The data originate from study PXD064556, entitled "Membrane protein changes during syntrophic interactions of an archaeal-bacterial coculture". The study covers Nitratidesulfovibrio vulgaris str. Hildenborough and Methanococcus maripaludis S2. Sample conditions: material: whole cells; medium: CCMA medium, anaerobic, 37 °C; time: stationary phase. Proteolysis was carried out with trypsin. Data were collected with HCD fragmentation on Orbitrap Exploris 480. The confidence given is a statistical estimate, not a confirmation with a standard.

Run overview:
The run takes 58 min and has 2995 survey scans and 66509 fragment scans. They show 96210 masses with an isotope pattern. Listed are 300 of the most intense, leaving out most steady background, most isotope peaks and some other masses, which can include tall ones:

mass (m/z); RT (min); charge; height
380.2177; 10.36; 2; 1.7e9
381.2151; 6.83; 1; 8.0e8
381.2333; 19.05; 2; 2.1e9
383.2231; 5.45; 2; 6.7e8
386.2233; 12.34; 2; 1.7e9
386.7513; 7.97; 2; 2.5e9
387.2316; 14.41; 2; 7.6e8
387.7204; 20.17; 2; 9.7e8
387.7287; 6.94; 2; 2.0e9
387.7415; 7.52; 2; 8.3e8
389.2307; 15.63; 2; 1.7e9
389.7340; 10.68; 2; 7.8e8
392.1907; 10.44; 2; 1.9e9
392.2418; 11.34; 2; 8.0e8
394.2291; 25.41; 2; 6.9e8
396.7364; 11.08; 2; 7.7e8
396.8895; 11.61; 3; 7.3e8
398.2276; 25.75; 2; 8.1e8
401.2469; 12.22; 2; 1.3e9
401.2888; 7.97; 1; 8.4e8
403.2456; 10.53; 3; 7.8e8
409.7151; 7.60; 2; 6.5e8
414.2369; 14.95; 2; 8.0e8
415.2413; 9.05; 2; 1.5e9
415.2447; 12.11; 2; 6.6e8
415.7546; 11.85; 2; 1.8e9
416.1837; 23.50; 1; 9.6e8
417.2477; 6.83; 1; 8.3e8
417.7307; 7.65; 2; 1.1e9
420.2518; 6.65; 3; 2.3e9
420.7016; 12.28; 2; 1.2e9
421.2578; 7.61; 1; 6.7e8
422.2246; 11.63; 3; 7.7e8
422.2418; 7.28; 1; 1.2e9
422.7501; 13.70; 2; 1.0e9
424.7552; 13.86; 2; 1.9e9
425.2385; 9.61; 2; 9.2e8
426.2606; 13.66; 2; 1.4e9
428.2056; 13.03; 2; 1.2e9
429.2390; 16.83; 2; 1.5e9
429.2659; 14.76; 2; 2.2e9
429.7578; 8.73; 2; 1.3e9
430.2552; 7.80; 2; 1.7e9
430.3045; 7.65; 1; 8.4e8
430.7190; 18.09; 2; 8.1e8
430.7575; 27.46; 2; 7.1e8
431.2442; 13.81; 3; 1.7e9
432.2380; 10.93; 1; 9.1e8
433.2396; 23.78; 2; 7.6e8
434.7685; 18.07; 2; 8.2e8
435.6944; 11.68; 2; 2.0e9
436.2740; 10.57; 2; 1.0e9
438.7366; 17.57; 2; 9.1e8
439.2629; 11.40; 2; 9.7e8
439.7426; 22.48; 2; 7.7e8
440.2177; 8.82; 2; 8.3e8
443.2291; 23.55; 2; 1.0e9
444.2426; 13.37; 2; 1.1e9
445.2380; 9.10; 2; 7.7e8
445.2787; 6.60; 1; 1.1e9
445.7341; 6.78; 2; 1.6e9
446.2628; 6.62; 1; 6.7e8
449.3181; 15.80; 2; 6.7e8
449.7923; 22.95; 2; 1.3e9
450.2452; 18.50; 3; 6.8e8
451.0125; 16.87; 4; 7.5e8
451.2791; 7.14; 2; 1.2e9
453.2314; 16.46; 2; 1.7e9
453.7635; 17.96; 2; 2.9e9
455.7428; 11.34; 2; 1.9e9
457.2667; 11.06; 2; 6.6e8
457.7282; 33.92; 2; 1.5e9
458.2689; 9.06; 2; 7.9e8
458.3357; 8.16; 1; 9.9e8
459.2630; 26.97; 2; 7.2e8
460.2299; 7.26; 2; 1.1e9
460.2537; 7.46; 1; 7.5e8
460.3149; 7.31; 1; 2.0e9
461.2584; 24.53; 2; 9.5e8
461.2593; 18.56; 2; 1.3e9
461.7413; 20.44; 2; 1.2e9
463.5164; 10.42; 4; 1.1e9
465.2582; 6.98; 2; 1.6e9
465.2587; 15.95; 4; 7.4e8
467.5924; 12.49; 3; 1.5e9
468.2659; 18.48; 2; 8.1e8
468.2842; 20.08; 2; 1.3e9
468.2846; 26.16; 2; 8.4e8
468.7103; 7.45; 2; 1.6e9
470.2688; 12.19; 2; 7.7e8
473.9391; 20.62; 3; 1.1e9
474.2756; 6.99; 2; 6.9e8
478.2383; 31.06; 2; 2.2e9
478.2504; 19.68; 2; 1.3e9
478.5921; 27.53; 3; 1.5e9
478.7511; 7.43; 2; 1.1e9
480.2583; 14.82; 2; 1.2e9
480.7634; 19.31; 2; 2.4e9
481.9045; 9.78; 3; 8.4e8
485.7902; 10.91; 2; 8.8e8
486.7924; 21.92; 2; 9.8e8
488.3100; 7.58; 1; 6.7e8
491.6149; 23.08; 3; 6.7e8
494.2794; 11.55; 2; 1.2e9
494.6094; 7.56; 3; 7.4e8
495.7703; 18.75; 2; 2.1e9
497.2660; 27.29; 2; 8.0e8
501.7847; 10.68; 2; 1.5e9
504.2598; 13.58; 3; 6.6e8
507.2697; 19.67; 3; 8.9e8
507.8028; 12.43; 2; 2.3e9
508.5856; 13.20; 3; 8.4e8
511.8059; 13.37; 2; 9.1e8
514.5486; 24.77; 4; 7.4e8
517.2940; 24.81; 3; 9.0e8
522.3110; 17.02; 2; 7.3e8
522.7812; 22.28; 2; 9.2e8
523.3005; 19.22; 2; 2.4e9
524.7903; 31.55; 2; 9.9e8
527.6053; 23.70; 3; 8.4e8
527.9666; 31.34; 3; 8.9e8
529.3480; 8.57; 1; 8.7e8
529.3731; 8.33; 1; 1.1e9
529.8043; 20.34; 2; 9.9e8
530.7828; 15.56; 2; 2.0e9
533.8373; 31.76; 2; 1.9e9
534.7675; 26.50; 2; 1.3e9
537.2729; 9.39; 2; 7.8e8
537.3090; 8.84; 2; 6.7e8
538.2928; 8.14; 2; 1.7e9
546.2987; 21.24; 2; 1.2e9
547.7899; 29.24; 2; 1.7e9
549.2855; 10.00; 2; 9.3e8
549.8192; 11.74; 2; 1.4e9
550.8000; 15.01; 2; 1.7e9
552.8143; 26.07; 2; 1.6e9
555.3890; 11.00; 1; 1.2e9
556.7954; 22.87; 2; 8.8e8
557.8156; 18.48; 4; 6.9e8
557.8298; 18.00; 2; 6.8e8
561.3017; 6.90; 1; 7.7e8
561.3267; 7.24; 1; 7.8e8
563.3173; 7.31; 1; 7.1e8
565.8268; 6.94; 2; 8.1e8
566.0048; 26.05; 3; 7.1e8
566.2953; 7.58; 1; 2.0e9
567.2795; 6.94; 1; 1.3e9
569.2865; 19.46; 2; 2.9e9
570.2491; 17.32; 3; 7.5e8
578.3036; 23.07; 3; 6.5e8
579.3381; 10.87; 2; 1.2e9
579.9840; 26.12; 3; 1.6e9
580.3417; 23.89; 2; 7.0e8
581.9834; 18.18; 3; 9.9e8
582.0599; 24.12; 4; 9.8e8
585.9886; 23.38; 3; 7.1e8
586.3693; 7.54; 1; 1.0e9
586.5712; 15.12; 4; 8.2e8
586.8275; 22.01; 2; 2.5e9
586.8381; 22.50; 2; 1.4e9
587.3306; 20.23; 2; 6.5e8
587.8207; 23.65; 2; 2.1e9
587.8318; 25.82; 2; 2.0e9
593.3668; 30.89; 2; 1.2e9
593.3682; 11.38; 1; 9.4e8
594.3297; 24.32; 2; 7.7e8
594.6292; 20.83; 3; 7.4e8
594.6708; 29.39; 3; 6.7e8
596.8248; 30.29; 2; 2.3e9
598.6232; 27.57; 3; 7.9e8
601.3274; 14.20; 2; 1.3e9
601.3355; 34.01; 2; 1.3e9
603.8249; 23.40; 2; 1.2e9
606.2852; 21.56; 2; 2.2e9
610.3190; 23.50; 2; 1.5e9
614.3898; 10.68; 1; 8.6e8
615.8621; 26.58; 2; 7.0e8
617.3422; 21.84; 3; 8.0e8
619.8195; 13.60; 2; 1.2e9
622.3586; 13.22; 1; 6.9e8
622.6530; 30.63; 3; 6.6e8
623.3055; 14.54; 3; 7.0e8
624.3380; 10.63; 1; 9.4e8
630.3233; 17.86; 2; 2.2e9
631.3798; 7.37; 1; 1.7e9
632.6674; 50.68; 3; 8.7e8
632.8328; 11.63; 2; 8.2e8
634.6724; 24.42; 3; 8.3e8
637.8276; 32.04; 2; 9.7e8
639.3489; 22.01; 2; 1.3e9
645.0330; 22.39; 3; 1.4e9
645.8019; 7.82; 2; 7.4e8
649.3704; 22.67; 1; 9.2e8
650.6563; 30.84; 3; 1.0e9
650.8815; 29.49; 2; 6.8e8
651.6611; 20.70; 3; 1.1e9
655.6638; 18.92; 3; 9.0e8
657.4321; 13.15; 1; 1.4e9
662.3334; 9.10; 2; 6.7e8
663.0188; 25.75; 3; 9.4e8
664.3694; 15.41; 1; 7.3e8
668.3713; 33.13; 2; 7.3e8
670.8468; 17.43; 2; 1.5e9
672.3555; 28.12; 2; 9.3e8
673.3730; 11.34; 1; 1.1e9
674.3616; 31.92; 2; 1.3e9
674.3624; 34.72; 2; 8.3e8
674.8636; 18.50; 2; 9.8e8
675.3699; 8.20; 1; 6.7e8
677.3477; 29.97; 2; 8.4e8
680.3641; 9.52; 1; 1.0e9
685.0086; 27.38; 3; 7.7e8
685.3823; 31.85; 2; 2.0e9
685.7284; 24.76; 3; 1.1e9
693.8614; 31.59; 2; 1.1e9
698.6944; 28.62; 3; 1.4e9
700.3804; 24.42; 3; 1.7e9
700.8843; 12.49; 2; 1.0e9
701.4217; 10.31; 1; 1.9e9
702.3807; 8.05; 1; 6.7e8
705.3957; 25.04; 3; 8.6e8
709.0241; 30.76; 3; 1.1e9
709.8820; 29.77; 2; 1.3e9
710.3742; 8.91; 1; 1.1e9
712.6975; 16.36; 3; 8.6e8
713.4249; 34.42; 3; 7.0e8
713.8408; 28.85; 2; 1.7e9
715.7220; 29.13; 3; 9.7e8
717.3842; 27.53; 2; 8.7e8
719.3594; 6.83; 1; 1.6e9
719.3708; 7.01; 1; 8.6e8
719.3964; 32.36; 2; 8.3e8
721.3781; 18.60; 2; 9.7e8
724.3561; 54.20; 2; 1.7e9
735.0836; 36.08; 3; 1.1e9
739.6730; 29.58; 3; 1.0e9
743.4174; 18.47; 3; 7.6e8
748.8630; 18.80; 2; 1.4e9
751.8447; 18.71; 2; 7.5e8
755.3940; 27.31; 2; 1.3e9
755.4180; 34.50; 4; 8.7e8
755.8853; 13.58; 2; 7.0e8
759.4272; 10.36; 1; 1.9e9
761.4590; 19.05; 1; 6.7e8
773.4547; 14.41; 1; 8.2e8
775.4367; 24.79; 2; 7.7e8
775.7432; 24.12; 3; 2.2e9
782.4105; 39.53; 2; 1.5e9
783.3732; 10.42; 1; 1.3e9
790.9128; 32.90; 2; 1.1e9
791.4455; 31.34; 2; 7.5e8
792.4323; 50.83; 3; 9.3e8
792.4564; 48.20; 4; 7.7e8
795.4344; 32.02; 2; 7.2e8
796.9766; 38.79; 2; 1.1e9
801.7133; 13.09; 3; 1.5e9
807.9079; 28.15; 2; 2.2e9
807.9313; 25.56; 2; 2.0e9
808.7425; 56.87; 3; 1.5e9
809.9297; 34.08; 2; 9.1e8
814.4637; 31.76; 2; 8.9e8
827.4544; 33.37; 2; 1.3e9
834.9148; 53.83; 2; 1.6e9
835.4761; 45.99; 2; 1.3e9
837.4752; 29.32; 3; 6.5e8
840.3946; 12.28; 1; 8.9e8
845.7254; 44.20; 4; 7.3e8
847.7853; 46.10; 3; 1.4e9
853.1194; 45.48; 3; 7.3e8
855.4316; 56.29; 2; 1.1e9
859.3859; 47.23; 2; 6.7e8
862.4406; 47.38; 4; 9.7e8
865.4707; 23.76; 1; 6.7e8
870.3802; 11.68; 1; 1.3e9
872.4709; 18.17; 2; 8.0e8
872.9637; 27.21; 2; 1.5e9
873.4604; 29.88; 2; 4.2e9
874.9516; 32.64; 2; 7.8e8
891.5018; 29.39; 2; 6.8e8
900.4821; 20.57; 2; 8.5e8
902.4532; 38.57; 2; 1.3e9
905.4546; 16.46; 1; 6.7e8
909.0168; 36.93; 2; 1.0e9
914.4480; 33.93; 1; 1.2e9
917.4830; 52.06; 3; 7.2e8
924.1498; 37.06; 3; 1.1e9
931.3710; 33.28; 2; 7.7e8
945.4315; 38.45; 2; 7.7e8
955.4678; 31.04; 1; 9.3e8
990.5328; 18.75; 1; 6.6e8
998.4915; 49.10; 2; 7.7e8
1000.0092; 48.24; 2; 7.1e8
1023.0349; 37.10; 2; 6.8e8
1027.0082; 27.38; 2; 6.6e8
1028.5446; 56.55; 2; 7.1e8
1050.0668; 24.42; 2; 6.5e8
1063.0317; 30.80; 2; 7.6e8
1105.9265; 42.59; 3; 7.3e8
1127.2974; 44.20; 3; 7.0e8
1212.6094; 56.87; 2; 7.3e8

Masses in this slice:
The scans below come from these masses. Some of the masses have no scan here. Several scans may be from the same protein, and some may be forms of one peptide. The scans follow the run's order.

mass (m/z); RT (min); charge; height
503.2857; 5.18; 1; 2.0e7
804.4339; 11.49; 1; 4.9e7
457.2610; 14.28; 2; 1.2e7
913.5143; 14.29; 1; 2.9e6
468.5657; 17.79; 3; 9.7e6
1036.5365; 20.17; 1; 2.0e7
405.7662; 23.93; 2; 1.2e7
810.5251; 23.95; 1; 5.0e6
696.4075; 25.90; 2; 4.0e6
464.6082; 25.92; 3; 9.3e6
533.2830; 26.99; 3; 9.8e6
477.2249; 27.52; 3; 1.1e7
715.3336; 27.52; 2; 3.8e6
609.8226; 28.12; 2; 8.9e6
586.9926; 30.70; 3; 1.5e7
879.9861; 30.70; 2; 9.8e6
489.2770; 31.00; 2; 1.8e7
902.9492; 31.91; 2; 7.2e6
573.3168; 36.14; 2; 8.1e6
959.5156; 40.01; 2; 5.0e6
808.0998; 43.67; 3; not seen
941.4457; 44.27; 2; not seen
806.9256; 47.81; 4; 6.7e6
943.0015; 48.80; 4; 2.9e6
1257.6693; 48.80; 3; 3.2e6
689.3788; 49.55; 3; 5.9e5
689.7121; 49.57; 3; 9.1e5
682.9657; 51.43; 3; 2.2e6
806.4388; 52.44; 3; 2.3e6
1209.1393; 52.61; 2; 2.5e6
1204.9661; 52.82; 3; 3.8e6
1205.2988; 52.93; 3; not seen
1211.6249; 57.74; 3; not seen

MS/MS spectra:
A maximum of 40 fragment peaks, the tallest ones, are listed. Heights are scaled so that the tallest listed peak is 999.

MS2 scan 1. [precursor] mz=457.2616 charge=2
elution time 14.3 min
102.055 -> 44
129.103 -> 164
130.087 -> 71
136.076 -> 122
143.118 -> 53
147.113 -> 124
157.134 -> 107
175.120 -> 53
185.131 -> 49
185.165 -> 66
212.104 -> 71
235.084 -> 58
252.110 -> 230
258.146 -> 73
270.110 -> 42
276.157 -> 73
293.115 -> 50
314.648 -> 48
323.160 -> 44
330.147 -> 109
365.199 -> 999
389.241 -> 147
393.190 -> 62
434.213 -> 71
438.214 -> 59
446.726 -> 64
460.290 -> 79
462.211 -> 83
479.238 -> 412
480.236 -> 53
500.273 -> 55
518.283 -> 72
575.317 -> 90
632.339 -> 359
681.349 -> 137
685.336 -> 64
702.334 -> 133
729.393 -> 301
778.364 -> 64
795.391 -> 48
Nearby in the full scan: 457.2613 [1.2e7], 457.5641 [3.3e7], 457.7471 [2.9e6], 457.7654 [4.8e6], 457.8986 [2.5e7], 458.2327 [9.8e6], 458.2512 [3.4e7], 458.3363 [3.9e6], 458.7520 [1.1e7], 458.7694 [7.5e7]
Candidate: LAPGDTALR
Assignment confidence: 99%
Protein: nicotinate-nucleotide diphosphorylase (carboxylating) (nadC, Q72B31, Nitratidesulfovibrio vulgaris)
Ions assigned:
157.134: a2
175.120: y1
185.131: b2
270.110: int(PGD)
365.199: y7(2+)
460.290: y4
575.317: y5
632.339: y6
729.393: y7
Another precursor seems to contribute: NHLNPNYELEK (3+), giving y1 147.113, b2 252.110, y2 276.157, y3 389.241, b4 479.238, y4 518.283, y5 681.349, y6 795.391

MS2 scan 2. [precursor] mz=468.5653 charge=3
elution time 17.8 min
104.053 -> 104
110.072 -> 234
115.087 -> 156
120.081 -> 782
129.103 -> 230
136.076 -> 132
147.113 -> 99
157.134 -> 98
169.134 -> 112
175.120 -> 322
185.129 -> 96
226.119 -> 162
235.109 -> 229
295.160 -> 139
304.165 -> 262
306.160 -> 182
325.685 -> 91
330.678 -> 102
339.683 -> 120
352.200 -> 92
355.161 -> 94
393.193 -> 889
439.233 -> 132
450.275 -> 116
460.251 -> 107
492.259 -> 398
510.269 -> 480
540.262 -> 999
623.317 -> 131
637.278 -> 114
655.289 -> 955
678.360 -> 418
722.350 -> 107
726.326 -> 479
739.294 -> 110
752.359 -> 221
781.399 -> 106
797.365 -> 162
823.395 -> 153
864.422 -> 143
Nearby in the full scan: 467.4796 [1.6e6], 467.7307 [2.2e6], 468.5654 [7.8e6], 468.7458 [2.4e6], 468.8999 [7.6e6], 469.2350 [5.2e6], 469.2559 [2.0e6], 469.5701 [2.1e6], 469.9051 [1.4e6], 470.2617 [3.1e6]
Candidate: LTHSAPAADFSMR
Assignment confidence: 99%
Protein: nicotinate-nucleotide diphosphorylase (carboxylating) (nadC, Q72B31, Nitratidesulfovibrio vulgaris)
Ions assigned:
104.053: M immonium
110.072: H immonium
120.081: F immonium
175.120: y1
235.109: int(FS)
295.160: b6-H2O(2+)
304.165: b6(2+)
306.160: y2
330.678: b7-H2O(2+)
339.683: b7(2+)
352.200: b3
355.161: int(PAAD)
393.193: y3
439.233: b4
492.259: b5-H2O
510.269: b5
540.262: y4
637.278: y5-H2O
655.289: y5
678.360: b7
726.326: y6
797.365: y7
864.422: b9

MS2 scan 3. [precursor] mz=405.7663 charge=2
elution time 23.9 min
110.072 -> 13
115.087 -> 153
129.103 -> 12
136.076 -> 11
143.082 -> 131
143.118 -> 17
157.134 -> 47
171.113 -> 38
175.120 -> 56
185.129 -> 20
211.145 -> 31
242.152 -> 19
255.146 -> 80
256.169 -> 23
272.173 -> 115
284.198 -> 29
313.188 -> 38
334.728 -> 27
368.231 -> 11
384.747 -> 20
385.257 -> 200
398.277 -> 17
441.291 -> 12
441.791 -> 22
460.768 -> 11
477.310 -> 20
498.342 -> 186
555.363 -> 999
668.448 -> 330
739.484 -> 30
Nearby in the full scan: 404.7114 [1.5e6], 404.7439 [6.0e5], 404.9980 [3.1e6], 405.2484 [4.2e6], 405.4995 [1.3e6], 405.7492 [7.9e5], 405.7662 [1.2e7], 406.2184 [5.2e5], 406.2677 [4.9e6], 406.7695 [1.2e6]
Candidate: AALGIIPR
Assignment confidence: 99%
Protein: nicotinate-nucleotide diphosphorylase (carboxylating) (nadC, Q72B31, Nitratidesulfovibrio vulgaris)
Ions assigned:
115.087: a2
143.082: b2
143.118: int(LG-CO)
157.134: int(AL-CO)
171.113: int(LG)
175.120: y1
185.129: int(AL)
211.145: int(IP)
242.152: int(ALG)
255.146: y2-NH3
256.169: b3
272.173: y2
284.198: int(LGI)
313.188: b4
334.728: y6(2+)
368.231: y3-NH3
385.257: y3
498.342: y4
555.363: y5
668.448: y6
739.484: y7

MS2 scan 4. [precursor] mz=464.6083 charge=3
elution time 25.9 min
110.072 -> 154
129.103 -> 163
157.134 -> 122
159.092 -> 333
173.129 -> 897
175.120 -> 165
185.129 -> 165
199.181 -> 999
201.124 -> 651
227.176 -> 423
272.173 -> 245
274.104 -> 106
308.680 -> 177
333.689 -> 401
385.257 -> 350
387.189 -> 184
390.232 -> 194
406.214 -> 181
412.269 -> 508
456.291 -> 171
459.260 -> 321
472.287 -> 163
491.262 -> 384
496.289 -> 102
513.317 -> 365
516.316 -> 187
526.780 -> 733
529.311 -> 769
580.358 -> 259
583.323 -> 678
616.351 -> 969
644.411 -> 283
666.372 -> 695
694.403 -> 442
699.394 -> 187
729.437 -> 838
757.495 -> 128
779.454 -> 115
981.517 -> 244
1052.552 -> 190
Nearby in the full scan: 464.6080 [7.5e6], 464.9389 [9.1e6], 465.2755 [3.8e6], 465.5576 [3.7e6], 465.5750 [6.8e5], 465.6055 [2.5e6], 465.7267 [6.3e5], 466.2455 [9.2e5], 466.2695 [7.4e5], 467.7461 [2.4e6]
Candidate: LLIASDIHGSLPR
Assignment confidence: 99%
Protein: Phosphoesterase (DVU_0660, Q72EB8, Nitratidesulfovibrio vulgaris)
Ions assigned:
110.072: H immonium
157.134: int(IA-CO)
173.129: int(SL-CO)
175.120: y1
185.129: int(IA)
199.181: a2
201.124: int(SL)
227.176: b2
272.173: y2
274.104: int(ASD)
333.689: y6(2+)
385.257: y3
387.189: int(IASD)
390.232: y7(2+)
472.287: y4
491.262: y9(2+)
526.780: y10(2+)
529.311: y5
583.323: y11(2+)
666.372: y6
779.454: y7
981.517: y9
1052.552: y10

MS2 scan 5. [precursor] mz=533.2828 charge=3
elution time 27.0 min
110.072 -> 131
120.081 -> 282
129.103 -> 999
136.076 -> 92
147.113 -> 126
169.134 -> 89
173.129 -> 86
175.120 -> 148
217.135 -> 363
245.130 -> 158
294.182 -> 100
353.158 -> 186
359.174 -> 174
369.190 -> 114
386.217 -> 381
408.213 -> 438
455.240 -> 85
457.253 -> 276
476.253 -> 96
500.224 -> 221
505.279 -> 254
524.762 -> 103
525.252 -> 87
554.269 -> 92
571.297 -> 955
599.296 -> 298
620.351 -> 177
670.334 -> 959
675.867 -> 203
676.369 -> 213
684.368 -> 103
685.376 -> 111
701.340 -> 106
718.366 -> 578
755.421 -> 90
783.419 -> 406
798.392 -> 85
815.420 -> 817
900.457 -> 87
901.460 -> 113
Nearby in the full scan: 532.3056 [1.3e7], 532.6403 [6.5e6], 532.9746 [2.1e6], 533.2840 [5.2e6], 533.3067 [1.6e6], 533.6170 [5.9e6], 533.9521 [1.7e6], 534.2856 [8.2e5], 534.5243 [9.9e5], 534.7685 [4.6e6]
Candidate: NTHFVAIPFNAPNR
Assignment confidence: 99%
Protein: Extracellular solute-binding protein, putative (DVU_2779, Q727S6, Nitratidesulfovibrio vulgaris)
Ions assigned:
110.072: H immonium
120.081: F immonium
175.120: y1
217.135: int(PF-CO)
245.130: int(PF)
353.158: b3
359.174: int(PFN)
369.190: y3-NH3
386.217: y3
408.213: y7(2+)
455.240: int(HFVA)
457.253: y4
500.224: b4
554.269: y5-NH3
571.297: y5
599.296: b5
670.334: b6
701.340: y6-NH3
718.366: y6
755.421: a7
783.419: b7
798.392: y7-NH3
815.420: y7

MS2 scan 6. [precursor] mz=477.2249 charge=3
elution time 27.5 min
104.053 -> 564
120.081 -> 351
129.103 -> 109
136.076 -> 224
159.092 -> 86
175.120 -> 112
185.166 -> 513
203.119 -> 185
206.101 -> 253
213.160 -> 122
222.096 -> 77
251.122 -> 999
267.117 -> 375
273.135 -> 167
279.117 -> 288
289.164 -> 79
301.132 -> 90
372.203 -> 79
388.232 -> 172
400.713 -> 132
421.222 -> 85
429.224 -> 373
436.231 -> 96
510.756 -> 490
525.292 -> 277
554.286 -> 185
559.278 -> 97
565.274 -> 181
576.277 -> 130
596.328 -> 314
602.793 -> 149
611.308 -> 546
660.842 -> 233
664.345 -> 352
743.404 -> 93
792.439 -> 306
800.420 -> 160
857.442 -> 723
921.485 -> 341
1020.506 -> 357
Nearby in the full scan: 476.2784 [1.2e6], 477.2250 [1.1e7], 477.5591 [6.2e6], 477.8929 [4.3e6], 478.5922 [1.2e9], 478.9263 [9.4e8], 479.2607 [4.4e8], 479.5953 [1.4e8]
Candidate: MFMYGGFAHVNR
Assignment confidence: 99%
Protein: Extracellular solute-binding protein, putative (DVU_2779, Q727S6, Nitratidesulfovibrio vulgaris)
Ions assigned:
104.053: M immonium
120.081: F immonium
136.076: Y immonium
175.120: y1
251.122: a2
279.117: b2
289.164: y2
372.203: y6(2+)
388.232: y3
400.713: y7(2+)
429.224: y8(2+)
510.756: y9(2+)
525.292: y4
576.277: y10(2+)
596.328: y5
743.404: y6
800.420: y7
857.442: y8
1020.506: y9

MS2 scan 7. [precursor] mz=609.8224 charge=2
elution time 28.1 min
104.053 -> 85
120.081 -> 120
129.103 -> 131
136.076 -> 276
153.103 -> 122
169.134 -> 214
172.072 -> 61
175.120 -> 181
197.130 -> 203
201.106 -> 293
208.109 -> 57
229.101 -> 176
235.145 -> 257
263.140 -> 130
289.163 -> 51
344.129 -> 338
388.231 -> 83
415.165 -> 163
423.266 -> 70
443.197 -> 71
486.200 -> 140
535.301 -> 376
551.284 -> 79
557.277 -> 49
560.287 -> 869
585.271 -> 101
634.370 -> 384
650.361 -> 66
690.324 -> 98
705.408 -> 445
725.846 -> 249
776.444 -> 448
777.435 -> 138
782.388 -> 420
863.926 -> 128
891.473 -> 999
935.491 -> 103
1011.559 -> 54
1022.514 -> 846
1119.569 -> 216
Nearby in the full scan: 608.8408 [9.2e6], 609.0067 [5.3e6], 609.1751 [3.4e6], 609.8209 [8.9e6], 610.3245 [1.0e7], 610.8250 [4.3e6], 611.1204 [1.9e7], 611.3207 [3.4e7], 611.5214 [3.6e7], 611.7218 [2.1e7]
Candidate: VPMDAAVFVNR
Assignment confidence: 99%
Protein: Extracellular solute-binding protein, putative (DVU_2779, Q727S6, Nitratidesulfovibrio vulgaris)
Ions assigned:
104.053: M immonium
120.081: F immonium
169.134: a2
175.120: y1
197.130: b2
201.106: int(PM-CO)
229.101: int(PM)
289.163: y2
344.129: int(PMD)
388.231: y3
415.165: int(PMDA)
443.197: b4
486.200: int(PMDAA)
535.301: y4
551.284: y10-H2O(2+)
557.277: a6
560.287: y10(2+)
585.271: b6
634.370: y5
705.408: y6
776.444: y7
891.473: y8
1022.514: y9
1119.569: y10

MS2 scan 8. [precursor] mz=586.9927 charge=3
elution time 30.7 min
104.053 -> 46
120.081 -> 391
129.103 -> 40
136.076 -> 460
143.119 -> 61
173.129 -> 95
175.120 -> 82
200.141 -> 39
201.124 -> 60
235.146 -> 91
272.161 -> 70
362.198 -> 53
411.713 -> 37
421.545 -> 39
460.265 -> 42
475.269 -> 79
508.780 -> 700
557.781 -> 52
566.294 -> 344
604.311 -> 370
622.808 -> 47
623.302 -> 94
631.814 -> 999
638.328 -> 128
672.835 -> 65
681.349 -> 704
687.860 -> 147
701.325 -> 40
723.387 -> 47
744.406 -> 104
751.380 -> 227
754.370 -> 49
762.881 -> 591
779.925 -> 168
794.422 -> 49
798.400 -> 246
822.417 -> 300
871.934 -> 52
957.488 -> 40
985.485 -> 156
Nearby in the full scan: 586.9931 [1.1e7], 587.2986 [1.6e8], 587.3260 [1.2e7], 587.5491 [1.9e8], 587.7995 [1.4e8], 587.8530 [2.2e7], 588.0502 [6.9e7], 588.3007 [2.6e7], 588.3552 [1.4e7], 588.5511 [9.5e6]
Candidate: SLALVGDRGPDFISVGR
Assignment confidence: 90%
Protein: nicotinate-nucleotide diphosphorylase (carboxylating) (nadC, Q72B31, Nitratidesulfovibrio vulgaris)
Ions assigned:
120.081: F immonium
173.129: a2
175.120: y1
201.124: b2
272.161: b3
638.328: y12(2+)
687.860: y13(2+)
744.406: y14(2+)
779.925: y15(2+)

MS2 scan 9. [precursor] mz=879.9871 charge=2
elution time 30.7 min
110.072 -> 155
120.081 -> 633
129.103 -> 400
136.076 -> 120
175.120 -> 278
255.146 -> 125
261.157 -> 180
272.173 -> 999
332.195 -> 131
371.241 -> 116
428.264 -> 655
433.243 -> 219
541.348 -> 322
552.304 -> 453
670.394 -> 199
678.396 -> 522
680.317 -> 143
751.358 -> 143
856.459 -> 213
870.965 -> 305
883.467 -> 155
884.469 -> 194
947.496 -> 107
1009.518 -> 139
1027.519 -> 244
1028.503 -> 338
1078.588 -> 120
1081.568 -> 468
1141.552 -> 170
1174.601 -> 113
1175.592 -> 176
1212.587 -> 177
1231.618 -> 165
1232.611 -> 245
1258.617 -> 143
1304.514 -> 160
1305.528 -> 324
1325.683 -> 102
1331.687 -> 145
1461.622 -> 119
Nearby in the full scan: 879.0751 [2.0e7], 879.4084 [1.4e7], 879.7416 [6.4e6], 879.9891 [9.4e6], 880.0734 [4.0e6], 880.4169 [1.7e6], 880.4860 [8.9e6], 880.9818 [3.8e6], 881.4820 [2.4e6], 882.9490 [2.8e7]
Candidate: SLALVGDRGPDFISVGR
Assignment confidence: 90%
Protein: nicotinate-nucleotide diphosphorylase (carboxylating) (nadC, Q72B31, Nitratidesulfovibrio vulgaris)
Ions assigned:
120.081: F immonium
175.120: y1
552.304: y10(2+)
678.396: y6
947.496: y9
1081.568: b11
1258.617: y12-NH3

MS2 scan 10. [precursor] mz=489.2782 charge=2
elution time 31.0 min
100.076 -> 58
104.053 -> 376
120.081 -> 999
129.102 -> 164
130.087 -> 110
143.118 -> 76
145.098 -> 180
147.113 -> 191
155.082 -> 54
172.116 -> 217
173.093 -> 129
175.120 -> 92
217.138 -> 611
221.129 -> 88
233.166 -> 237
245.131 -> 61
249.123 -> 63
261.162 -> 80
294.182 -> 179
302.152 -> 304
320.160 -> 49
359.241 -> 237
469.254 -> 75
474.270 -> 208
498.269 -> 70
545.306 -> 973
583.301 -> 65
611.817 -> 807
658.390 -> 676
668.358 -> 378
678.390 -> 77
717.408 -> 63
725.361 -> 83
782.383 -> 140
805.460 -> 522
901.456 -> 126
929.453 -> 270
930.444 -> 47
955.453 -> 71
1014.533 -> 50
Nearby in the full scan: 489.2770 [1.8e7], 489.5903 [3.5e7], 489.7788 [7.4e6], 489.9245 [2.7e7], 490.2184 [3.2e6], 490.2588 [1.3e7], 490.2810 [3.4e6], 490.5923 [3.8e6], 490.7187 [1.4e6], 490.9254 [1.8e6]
Candidate: ATFLADLAR
Assignment confidence: 99%
Protein: Phosphoesterase (DVU_0660, Q72EB8, Nitratidesulfovibrio vulgaris)
Ions assigned:
120.081: F immonium
145.098: a2
155.082: b2-H2O
173.093: b2
175.120: y1
221.129: int(TF-CO)
233.166: int(FL-CO)
249.123: int(TF)
261.162: int(FL)
302.152: b3-H2O
320.160: b3
359.241: y3
474.270: y4
545.306: y5
658.390: y6
805.460: y7

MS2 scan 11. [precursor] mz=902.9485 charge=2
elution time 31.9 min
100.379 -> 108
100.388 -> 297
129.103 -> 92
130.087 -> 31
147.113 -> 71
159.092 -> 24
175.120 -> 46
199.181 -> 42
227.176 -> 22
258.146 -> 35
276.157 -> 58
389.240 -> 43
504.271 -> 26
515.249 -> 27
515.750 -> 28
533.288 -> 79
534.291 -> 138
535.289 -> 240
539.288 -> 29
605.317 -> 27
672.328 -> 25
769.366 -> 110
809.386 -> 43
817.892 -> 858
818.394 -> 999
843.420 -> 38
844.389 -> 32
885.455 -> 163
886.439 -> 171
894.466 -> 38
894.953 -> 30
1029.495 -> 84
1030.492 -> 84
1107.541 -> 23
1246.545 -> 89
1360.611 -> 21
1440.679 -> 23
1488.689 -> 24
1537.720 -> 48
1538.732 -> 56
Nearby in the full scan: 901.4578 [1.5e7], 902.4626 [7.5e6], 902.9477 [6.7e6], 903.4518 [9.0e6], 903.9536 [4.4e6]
Candidate: VAPPGFENTTWTDIEK
Assignment confidence: 99%
Protein: Extracellular solute-binding protein, putative (DVU_2779, Q727S6, Nitratidesulfovibrio vulgaris)
Ions assigned:
129.103: y1-H2O
130.087: y1-NH3
147.113: y1
159.092: W immonium
258.146: y2-H2O
276.157: y2
389.240: y3
504.271: y4
605.317: y5
769.366: y13(2+)
809.386: y14-NH3(2+)
817.892: y14(2+)
818.394: y14(2+) M+1
1107.541: y9
1440.679: y12
1537.720: y13
1538.732: y13 M+1

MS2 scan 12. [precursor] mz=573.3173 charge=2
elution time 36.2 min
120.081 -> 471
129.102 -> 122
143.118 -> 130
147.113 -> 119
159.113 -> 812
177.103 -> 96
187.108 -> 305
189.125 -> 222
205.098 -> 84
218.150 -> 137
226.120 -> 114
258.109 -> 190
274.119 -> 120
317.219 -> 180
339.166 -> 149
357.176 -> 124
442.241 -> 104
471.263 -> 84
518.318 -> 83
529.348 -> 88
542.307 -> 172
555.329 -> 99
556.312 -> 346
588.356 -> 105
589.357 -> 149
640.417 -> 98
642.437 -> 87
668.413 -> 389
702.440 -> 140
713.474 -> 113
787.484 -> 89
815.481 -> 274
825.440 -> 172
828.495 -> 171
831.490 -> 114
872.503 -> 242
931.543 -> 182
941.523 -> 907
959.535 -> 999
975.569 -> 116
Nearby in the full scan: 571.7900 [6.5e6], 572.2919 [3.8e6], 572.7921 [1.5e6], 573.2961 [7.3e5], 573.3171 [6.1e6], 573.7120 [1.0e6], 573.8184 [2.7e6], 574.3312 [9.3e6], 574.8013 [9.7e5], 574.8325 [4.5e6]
Candidate: SVEELAAWIK
Assignment confidence: 90%
Protein: Extracellular solute-binding protein, putative (DVU_2779, Q727S6, Nitratidesulfovibrio vulgaris)
Ions assigned:
129.102: y1-H2O
147.113: y1
159.113: a2
187.108: b2
442.241: int(LAAW)
471.263: y8-H2O(2+)
588.356: y5
941.523: y8-H2O
959.535: y8

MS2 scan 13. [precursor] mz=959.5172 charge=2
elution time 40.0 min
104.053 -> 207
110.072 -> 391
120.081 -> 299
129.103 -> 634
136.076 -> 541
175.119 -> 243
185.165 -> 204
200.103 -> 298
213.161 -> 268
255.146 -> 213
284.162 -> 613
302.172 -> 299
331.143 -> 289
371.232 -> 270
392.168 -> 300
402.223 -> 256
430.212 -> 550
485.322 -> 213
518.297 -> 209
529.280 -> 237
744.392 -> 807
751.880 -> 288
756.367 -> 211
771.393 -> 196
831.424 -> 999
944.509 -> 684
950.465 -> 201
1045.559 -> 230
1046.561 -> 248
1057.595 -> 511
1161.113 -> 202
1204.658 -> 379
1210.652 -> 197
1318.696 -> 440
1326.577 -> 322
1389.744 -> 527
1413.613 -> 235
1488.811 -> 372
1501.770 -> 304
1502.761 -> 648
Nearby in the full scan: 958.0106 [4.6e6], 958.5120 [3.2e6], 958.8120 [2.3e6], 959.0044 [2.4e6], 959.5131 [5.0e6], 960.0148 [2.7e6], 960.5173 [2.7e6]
Candidate: AGAMVVANFLLSPEAQTAK
Assignment confidence: 99%
Protein: Extracellular solute-binding protein, putative (DVU_2779, Q727S6, Nitratidesulfovibrio vulgaris)
Ions assigned:
104.053: M immonium
120.081: F immonium
129.103: y1-H2O
200.103: b3
302.172: y3-NH3
331.143: b4
430.212: b5
518.297: y5
529.280: b6
744.392: y7
831.424: y8
944.509: y9
1057.595: y10
1204.658: y11
1318.696: y12
1389.744: y13
1488.811: y14

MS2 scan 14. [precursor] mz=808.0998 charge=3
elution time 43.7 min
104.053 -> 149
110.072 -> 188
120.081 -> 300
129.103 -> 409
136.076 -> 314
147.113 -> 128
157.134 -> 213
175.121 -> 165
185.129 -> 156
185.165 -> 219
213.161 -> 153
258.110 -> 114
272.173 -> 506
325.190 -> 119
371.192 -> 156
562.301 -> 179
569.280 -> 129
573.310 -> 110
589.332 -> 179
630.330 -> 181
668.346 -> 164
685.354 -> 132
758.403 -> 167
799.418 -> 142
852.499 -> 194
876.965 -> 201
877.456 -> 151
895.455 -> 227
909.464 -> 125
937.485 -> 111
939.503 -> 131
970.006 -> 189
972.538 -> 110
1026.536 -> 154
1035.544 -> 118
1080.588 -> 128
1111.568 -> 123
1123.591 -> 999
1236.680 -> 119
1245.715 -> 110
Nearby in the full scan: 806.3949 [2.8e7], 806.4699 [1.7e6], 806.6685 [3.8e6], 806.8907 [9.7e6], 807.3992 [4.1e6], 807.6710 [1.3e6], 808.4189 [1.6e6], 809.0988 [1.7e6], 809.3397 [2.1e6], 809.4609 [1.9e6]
Candidate: EAGLLWGPFSGALPSSALVEAGHR
Assignment confidence: 90%
Protein: Extracellular solute-binding protein, putative (DVU_2779, Q727S6, Nitratidesulfovibrio vulgaris)
Ions assigned:
110.072: H immonium
120.081: F immonium
157.134: int(AL-CO)
175.121: y1
185.129: int(AL)
185.165: int(LV-CO)
213.161: int(LV)
258.110: b3
371.192: b4
562.301: y11(2+)
569.280: y5
573.310: int(PFSGAL)
668.346: y6
876.965: y18(2+)
939.503: y9
970.006: y19(2+)
1026.536: y10
1111.568: y22(2+)
1123.591: y11
1236.680: y12

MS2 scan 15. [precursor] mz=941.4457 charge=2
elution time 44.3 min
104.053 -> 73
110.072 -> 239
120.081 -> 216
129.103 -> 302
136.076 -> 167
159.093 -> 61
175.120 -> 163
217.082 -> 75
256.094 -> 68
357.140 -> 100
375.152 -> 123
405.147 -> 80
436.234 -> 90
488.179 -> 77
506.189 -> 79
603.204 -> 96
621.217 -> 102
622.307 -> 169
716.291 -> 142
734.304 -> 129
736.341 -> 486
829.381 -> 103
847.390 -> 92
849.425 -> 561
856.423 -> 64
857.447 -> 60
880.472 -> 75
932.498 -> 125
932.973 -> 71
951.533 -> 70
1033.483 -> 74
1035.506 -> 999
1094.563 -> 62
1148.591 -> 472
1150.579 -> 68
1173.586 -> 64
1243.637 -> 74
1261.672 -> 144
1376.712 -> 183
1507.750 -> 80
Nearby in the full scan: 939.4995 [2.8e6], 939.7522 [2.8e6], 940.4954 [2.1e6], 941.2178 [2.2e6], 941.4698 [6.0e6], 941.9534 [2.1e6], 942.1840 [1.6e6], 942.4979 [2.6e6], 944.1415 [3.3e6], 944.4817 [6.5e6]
Candidate: DTGTMDLLWINGENFR
Assignment confidence: 99%
Protein: Extracellular solute-binding protein, putative (DVU_2779, Q727S6, Nitratidesulfovibrio vulgaris)
Ions assigned:
104.053: M immonium
120.081: F immonium
159.093: W immonium
175.120: y1
217.082: b2
256.094: b3-H2O
357.140: b4-H2O
375.152: b4
405.147: int(GTMD)
436.234: y3
488.179: b5-H2O
506.189: b5
603.204: b6-H2O
621.217: b6
716.291: b7-H2O
734.304: b7
736.341: y6
829.381: b8-H2O
847.390: b8
849.425: y7
1033.483: b9
1035.506: y8
1148.591: y9
1261.672: y10
1376.712: y11
1507.750: y12

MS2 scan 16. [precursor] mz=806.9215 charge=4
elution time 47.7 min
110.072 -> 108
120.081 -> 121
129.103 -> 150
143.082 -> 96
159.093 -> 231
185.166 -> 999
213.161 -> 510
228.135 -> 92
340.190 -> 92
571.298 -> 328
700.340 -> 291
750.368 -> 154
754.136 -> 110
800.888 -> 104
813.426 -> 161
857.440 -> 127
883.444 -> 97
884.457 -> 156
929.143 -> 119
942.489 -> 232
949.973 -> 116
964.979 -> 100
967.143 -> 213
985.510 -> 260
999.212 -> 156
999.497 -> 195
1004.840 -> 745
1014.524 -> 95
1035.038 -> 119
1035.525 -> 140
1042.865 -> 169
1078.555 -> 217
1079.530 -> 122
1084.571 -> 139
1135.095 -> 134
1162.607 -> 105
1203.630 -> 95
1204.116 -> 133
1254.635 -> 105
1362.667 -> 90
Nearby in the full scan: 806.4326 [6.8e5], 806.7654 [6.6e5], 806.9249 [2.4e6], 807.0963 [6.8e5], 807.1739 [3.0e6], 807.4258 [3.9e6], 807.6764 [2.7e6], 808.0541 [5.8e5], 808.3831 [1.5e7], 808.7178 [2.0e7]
Candidate: VILNFMTHLSGIANLTHDYVTALEGTHTR
Assignment confidence: 99%
Protein: nicotinate-nucleotide diphosphorylase (carboxylating) (nadC, Q72B31, Nitratidesulfovibrio vulgaris)
Ions assigned:
110.072: H immonium
120.081: F immonium
185.166: a2
213.161: b2
228.135: int(LN)
571.298: y5
700.340: y6
750.368: y13(2+)
800.888: y14(2+)
813.426: y7
857.440: y15(2+)
884.457: y8
929.143: y25(3+)
949.973: y17(2+)
967.143: y26(3+)
985.510: y9
1004.840: y27(3+)
1035.038: y19(2+)
1078.555: y20(2+)
1084.571: y10
1135.095: y21(2+)
1162.607: b21-NH3(2+)
1203.630: y22(2+)
1254.635: b23-NH3(2+)
1362.667: y12

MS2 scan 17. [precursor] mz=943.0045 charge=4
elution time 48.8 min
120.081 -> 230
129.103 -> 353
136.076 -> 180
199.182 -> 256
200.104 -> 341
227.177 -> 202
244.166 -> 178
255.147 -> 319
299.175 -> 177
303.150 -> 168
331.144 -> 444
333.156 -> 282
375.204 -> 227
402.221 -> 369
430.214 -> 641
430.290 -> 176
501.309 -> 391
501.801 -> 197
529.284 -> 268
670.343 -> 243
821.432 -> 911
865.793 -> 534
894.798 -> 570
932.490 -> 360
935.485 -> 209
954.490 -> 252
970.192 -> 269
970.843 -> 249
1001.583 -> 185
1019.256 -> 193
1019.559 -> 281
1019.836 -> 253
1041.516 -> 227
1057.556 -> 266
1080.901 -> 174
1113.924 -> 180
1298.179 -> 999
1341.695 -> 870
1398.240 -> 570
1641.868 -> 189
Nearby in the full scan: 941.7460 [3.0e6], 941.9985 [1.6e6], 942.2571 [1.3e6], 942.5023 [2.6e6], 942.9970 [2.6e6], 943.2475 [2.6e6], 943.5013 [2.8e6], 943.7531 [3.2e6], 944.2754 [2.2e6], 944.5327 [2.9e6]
Against scan 13, this peptide measures about 1850.97 Da heavier. The peaks in common include scan 13's b3, b4, b5 and b6.
Candidate: AGAMVVANFLLSPEAQTAKLDPANWGDFPVLDVRR
Assignment confidence: 90%
Protein: Extracellular solute-binding protein, putative (DVU_2779, Q727S6, Nitratidesulfovibrio vulgaris)
Ions assigned:
120.081: F immonium
199.182: int(LL-CO)
200.104: b3
227.177: int(LL)
303.150: a4
331.144: b4
333.156: int(ANF)
375.204: int(NFL)
402.221: a5
430.214: b5
430.290: y3
501.309: y8(2+)
529.284: b6
821.432: y14(2+)
865.793: y23(3+)
894.798: y24(3+)
932.490: y25(3+)
935.485: y16(2+)
970.192: y26(3+)
1001.583: y8
1080.901: y29(3+)
1113.924: y30(3+)
1298.179: y23(2+)
1341.695: y24(2+)
1398.240: y25(2+)
1641.868: y14

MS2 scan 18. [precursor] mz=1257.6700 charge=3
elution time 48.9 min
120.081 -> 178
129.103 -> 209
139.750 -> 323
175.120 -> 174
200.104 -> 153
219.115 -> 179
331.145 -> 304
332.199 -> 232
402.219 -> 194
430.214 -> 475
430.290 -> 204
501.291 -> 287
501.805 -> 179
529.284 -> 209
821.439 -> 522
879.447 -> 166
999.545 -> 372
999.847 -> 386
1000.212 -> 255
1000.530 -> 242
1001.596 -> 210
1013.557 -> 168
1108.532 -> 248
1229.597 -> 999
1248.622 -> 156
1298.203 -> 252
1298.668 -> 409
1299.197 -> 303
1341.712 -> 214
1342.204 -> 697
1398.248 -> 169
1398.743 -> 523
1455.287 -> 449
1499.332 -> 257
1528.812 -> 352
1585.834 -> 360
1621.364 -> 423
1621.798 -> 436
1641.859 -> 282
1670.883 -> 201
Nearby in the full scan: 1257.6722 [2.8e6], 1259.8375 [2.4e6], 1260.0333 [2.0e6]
Candidate: AGAMVVADFLLSPEAQTAKLDPANWGDFPVLDVRR with an M+1 precursor
Assignment confidence: 85%
Alternatives: none of these 15%
Protein: Extracellular solute-binding protein, putative (DVU_2779, Q727S6, Nitratidesulfovibrio vulgaris) (or a close relative)
Ions assigned:
120.081: F immonium
175.120: y1
200.104: b3
331.145: b4
402.219: a5
430.214: b5
430.290: y3
501.291: a6
529.284: b6
821.439: y14(2+)
999.545: y17(2+)
1001.596: y8
1341.712: y24(2+)
1342.204: y24(2+) M+1
1398.248: y25(2+)
1398.743: y25(2+) M+1
1585.834: y28(2+)
1621.364: y29(2+)
1641.859: y14
1670.883: y30(2+)

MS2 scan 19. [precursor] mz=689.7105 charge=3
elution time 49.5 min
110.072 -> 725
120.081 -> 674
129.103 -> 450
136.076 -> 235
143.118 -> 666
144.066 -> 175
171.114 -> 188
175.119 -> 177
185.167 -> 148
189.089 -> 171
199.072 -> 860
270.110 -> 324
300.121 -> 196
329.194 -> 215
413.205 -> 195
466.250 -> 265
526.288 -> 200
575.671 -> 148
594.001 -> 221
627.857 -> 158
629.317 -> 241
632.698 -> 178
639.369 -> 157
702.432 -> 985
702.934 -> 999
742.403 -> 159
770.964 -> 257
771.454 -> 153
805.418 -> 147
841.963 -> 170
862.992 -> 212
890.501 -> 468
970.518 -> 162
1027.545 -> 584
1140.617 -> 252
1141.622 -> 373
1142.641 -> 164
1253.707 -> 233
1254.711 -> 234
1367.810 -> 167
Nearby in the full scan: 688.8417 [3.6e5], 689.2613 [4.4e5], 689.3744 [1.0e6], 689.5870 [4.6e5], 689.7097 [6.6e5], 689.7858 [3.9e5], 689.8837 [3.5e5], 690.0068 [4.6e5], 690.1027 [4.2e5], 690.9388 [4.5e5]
Candidate: DTAPDSIILLGDLLYHGPR with an M+1 precursor
Assignment confidence: 99%
Protein: Phosphoesterase (DVU_0660, Q72EB8, Nitratidesulfovibrio vulgaris)
Ions assigned:
110.072: H immonium
136.076: Y immonium
175.119: y1
189.089: a2
199.072: b2-H2O
270.110: b3-H2O
300.121: int(PDS)
329.194: y3
413.205: int(PDSI)
466.250: y4
526.288: int(PDSII)
629.317: y5
639.369: int(PDSIIL)
742.403: y6
970.518: y8
1027.545: y9
1140.617: y10
1141.622: y10 M+1
1253.707: y11
1254.711: y11 M+1

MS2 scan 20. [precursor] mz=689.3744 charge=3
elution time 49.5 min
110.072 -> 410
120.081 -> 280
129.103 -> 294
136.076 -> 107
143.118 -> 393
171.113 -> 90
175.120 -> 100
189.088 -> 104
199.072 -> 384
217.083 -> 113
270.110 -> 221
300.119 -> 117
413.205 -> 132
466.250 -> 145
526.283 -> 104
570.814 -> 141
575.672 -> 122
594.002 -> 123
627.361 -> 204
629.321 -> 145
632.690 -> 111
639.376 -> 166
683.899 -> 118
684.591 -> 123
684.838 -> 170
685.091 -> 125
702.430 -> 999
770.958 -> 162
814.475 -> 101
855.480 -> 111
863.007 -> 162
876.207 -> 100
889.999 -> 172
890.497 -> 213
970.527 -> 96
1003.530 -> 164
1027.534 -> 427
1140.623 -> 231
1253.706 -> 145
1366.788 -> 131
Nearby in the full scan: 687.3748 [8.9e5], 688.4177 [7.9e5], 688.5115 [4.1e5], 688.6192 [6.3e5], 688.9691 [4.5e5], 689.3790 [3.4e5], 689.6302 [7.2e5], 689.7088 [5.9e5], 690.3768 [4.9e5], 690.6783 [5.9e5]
Candidate: DTAPDSIILLGDLLYHGPR
Assignment confidence: 99%
Protein: Phosphoesterase (DVU_0660, Q72EB8, Nitratidesulfovibrio vulgaris)
Ions assigned:
110.072: H immonium
136.076: Y immonium
143.118: int(LG-CO)
171.113: int(LG)
175.120: y1
189.088: a2
199.072: b2-H2O
217.083: b2
270.110: b3-H2O
300.119: int(PDS)
413.205: int(PDSI)
466.250: y4
570.814: y10(2+)
627.361: y11(2+)
629.321: y5
639.376: int(PDSIIL)
683.899: y12(2+)
855.480: y7
889.999: y16(2+)
890.497: y16(2+) M+1
970.527: y8
1027.534: y9
1140.623: y10
1253.706: y11
1366.788: y12

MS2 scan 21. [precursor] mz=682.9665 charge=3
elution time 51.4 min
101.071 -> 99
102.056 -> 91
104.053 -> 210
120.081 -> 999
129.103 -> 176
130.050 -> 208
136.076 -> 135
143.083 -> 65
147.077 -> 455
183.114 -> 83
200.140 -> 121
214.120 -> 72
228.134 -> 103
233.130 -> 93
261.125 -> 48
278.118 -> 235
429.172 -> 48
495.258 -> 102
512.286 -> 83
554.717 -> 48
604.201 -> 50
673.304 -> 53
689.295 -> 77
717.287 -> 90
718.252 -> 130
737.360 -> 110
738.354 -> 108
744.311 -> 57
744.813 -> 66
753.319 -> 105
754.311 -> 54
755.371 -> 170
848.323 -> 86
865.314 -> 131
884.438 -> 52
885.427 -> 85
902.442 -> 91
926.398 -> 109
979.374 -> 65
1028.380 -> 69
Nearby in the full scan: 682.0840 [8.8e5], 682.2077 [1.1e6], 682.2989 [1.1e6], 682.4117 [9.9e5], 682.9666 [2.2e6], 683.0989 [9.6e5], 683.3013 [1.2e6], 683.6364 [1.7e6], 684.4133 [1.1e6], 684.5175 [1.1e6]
Candidate: not identified

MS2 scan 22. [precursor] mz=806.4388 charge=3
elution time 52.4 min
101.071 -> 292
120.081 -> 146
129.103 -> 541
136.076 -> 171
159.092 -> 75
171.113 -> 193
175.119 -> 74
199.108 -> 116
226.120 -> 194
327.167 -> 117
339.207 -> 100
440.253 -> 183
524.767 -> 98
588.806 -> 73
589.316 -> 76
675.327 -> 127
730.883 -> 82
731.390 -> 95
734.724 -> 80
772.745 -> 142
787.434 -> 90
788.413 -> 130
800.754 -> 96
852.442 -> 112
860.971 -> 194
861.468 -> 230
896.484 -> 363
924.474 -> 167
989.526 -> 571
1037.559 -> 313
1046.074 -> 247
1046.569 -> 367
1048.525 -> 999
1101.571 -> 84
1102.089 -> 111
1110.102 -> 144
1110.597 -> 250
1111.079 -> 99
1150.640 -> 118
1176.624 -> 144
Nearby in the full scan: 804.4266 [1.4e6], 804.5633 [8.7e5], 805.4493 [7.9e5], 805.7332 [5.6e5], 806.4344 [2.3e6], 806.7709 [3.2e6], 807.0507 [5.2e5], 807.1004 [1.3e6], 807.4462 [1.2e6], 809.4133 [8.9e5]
Candidate: TPQLWAFLNGLKPYLWQEGR
Assignment confidence: 99%
Protein: Extracellular solute-binding protein, putative (DVU_2779, Q727S6, Nitratidesulfovibrio vulgaris)
Ions assigned:
101.071: Q immonium
120.081: F immonium
136.076: Y immonium
159.092: W immonium
171.113: a2
175.119: y1
199.108: b2
226.120: int(PQ)
327.167: b3
339.207: int(PQL)
440.253: b4
524.767: y8(2+)
588.806: y9(2+)
675.327: y5
730.883: y12(2+)
731.390: y12(2+) M+1
787.434: y13(2+)
788.413: y6
800.754: prec-NH3(3+)
852.442: y14-NH3(2+)
860.971: y14(2+)
861.468: y14(2+) M+1
896.484: y15(2+)
989.526: y16(2+)
1037.559: y17-NH3(2+)
1046.074: y17(2+)
1046.569: y17(2+) M+1
1048.525: y8
1101.571: y18-NH3(2+)
1110.102: y18(2+)
1110.597: b10-H2O
1176.624: y9

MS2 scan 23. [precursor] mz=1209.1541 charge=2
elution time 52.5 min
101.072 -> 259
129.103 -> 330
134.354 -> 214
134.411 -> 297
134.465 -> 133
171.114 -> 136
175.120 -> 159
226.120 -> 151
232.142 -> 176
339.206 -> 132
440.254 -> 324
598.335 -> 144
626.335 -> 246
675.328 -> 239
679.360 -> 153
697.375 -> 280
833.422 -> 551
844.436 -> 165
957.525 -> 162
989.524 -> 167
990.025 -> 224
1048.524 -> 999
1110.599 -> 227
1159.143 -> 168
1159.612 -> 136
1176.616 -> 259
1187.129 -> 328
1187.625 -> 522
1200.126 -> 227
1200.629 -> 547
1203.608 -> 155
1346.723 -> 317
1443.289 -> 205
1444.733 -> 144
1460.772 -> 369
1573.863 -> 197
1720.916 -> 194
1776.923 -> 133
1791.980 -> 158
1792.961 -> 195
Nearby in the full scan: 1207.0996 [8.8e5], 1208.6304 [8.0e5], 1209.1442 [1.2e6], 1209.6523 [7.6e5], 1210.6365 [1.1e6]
Same neutral mass as scan 22, at another charge and at about the same time. Shared peaks include scan 22's b4, y1, y5, y8, y9 and y16(2+).
Candidate: TPQLWAFLNGLKPYLWQEGR
Assignment confidence: 99%
Protein: Extracellular solute-binding protein, putative (DVU_2779, Q727S6, Nitratidesulfovibrio vulgaris)
Ions assigned:
101.072: Q immonium
171.114: a2
175.120: y1
226.120: int(PQ)
232.142: y2
339.206: int(PQL)
440.254: b4
598.335: a5
626.335: b5
675.328: y5
679.360: b6-H2O
697.375: b6
844.436: b7
957.525: b8
989.524: y16(2+)
990.025: y16(2+) M+1
1048.524: y8
1110.599: b10-H2O
1159.612: y9-NH3
1176.616: y9
1200.126: prec-H2O(2+)
1200.629: prec-NH3(2+)
1346.723: y11
1460.772: y12
1573.863: y13
1720.916: y14
1791.980: y15

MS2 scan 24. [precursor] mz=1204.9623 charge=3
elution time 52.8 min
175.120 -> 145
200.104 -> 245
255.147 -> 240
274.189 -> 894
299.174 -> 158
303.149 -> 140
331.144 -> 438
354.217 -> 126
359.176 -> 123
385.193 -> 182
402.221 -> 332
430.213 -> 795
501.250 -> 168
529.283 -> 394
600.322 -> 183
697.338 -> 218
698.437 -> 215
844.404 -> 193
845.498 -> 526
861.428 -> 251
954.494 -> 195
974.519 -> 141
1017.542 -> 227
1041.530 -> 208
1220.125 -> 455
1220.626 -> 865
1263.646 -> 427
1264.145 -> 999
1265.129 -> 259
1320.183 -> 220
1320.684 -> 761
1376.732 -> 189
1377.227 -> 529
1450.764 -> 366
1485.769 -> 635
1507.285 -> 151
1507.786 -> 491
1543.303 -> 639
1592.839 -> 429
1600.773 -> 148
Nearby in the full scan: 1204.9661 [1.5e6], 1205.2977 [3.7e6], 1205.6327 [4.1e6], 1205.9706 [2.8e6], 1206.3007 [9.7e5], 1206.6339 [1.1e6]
Relative to scan 17, the neutral mass is about 156.12 Da lighter. Recurring here: that scan's b3, b4, b5 and b6. Moved by the same mass, divided by the ion's charge: that scan's y14 to 1485.769 (y13 here), y23(2+) to 1220.125 (y22(2+) here), y24(2+) to 1263.646 (y23(2+) here), y25(2+) to 1320.183 (y24(2+) here).
Candidate: AGAMVVANFLLSPEAQTAKLDPANWGDFPVLDVR
Assignment confidence: 90%
Protein: Extracellular solute-binding protein, putative (DVU_2779, Q727S6, Nitratidesulfovibrio vulgaris)
Ions assigned:
175.120: y1
200.104: b3
274.189: y2
303.149: a4
331.144: b4
359.176: int(GAMV)
402.221: a5
430.213: b5
529.283: b6
600.322: b7
697.338: b8-NH3
844.404: b9-NH3
845.498: y7
861.428: b9
974.519: b10
1017.542: y9
1220.125: y22(2+)
1220.626: y22(2+) M+1
1263.646: y23(2+)
1264.145: y23(2+) M+1
1320.183: y24(2+)
1376.732: y25(2+)
1377.227: y25(2+) M+1
1485.769: y13
1507.285: y27(2+)
1507.786: y27(2+) M+1
1600.773: y14

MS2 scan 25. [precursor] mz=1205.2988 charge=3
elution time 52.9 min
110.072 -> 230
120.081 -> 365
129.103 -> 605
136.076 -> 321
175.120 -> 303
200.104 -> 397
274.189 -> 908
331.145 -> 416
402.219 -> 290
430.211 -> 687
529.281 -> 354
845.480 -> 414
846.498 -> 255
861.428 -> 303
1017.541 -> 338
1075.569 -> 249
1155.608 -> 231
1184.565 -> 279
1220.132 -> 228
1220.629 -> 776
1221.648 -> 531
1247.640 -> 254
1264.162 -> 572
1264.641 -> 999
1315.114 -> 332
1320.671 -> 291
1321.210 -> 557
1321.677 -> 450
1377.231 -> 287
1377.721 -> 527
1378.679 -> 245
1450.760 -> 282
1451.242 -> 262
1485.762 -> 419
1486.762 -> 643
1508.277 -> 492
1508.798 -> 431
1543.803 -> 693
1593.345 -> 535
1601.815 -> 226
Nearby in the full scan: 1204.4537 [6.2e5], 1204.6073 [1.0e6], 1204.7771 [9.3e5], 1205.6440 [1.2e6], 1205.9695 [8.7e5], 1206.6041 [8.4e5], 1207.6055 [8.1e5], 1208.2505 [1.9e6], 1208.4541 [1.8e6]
Candidate: AGAMVVANFLLSPEAQTAKLDPANWGDFPVLDVR with an M+1 precursor
Assignment confidence: 85%
Alternatives: none of these 15%
Protein: Extracellular solute-binding protein, putative (DVU_2779, Q727S6, Nitratidesulfovibrio vulgaris)
Ions assigned:
120.081: F immonium
175.120: y1
200.104: b3
274.189: y2
331.145: b4
402.219: a5
430.211: b5
529.281: b6
845.480: y7
861.428: b9
1017.541: y9
1220.132: y22(2+)
1220.629: y22(2+) M+1
1485.762: y13
1486.762: y13 M+1

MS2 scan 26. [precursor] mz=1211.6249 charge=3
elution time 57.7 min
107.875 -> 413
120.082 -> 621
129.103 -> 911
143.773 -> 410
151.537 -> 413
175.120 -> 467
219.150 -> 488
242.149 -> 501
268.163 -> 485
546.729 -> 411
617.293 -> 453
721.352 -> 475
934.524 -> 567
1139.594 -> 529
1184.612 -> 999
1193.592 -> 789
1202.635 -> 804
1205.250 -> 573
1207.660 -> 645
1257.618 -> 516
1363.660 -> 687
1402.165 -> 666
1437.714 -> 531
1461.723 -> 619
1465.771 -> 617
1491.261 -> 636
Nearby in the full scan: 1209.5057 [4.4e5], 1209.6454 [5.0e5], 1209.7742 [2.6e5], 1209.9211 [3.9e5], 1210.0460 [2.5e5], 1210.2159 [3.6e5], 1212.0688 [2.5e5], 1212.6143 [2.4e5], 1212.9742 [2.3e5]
Candidate: none found

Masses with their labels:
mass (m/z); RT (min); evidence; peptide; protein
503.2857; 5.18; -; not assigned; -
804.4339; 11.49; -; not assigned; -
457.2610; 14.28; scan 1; LAPGDTALR; nadC
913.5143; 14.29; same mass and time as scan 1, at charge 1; LAPGDTALR; nadC
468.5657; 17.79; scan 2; LTHSAPAADFSMR; nadC
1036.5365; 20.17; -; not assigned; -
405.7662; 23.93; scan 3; AALGIIPR; nadC
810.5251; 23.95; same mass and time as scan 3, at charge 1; AALGIIPR; nadC
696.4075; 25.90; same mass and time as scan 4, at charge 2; LLIASDIHGSLPR; Phosphoesterase (Q72EB8)
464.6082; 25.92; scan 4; LLIASDIHGSLPR; Phosphoesterase (Q72EB8)
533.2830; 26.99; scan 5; NTHFVAIPFNAPNR; Extracellular solute-binding protein, putative (Q727S6)
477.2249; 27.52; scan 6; MFMYGGFAHVNR; Extracellular solute-binding protein, putative (Q727S6)
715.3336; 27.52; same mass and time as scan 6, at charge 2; MFMYGGFAHVNR; Extracellular solute-binding protein, putative (Q727S6)
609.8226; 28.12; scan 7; VPMDAAVFVNR; Extracellular solute-binding protein, putative (Q727S6)
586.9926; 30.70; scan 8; SLALVGDRGPDFISVGR; nadC
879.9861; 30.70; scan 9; SLALVGDRGPDFISVGR; nadC
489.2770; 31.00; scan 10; ATFLADLAR; Phosphoesterase (Q72EB8)
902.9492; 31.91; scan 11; VAPPGFENTTWTDIEK; Extracellular solute-binding protein, putative (Q727S6)
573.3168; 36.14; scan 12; SVEELAAWIK; Extracellular solute-binding protein, putative (Q727S6)
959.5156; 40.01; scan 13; AGAMVVANFLLSPEAQTAK; Extracellular solute-binding protein, putative (Q727S6)
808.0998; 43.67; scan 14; EAGLLWGPFSGALPSSALVEAGHR; Extracellular solute-binding protein, putative (Q727S6)
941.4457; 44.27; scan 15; DTGTMDLLWINGENFR; Extracellular solute-binding protein, putative (Q727S6)
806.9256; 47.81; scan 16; VILNFMTHLSGIANLTHDYVTALEGTHTR; nadC
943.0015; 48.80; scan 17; AGAMVVANFLLSPEAQTAKLDPANWGDFPVLDVRR; Extracellular solute-binding protein, putative (Q727S6)
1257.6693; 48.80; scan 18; AGAMVVADFLLSPEAQTAKLDPANWGDFPVLDVRR with an M+1 precursor; Extracellular solute-binding protein, putative (Q727S6) (or a close relative)
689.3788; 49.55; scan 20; DTAPDSIILLGDLLYHGPR; Phosphoesterase (Q72EB8)
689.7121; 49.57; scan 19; DTAPDSIILLGDLLYHGPR with an M+1 precursor; Phosphoesterase (Q72EB8)
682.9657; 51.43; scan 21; not assigned; -
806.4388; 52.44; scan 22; TPQLWAFLNGLKPYLWQEGR; Extracellular solute-binding protein, putative (Q727S6)
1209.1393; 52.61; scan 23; TPQLWAFLNGLKPYLWQEGR; Extracellular solute-binding protein, putative (Q727S6)
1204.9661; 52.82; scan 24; AGAMVVANFLLSPEAQTAKLDPANWGDFPVLDVR; Extracellular solute-binding protein, putative (Q727S6)
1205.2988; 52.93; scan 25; AGAMVVANFLLSPEAQTAKLDPANWGDFPVLDVR with an M+1 precursor; Extracellular solute-binding protein, putative (Q727S6)
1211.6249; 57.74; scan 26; not assigned; -

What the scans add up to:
- Scans 1, 2, 3, 8, 9 and 16: 5 peptides of nicotinate-nucleotide diphosphorylase (carboxylating) (nadC, Q72B31, Nitratidesulfovibrio vulgaris). These scans cover residues 88-96, 110-138, 236-243 and 260-289 of its 295 residues.
- Scans 4, 10, 19 and 20: 3 peptides of Phosphoesterase (DVU_0660, Q72EB8, Nitratidesulfovibrio vulgaris). These scans cover residues 5-45 of its 188 residues.
- Scans 5, 6, 7, 11, 12, 13, 14, 15, 17, 18, 22, 23, 24 and 25: 12 peptides of Extracellular solute-binding protein, putative (DVU_2779, Q727S6, Nitratidesulfovibrio vulgaris). These scans cover residues 80-95, 104-115, 136-146, 156-171, 175-198, 233-242, 289-308 and 362-410 of its 461 residues. 1 of the peptides could also come from a close relative.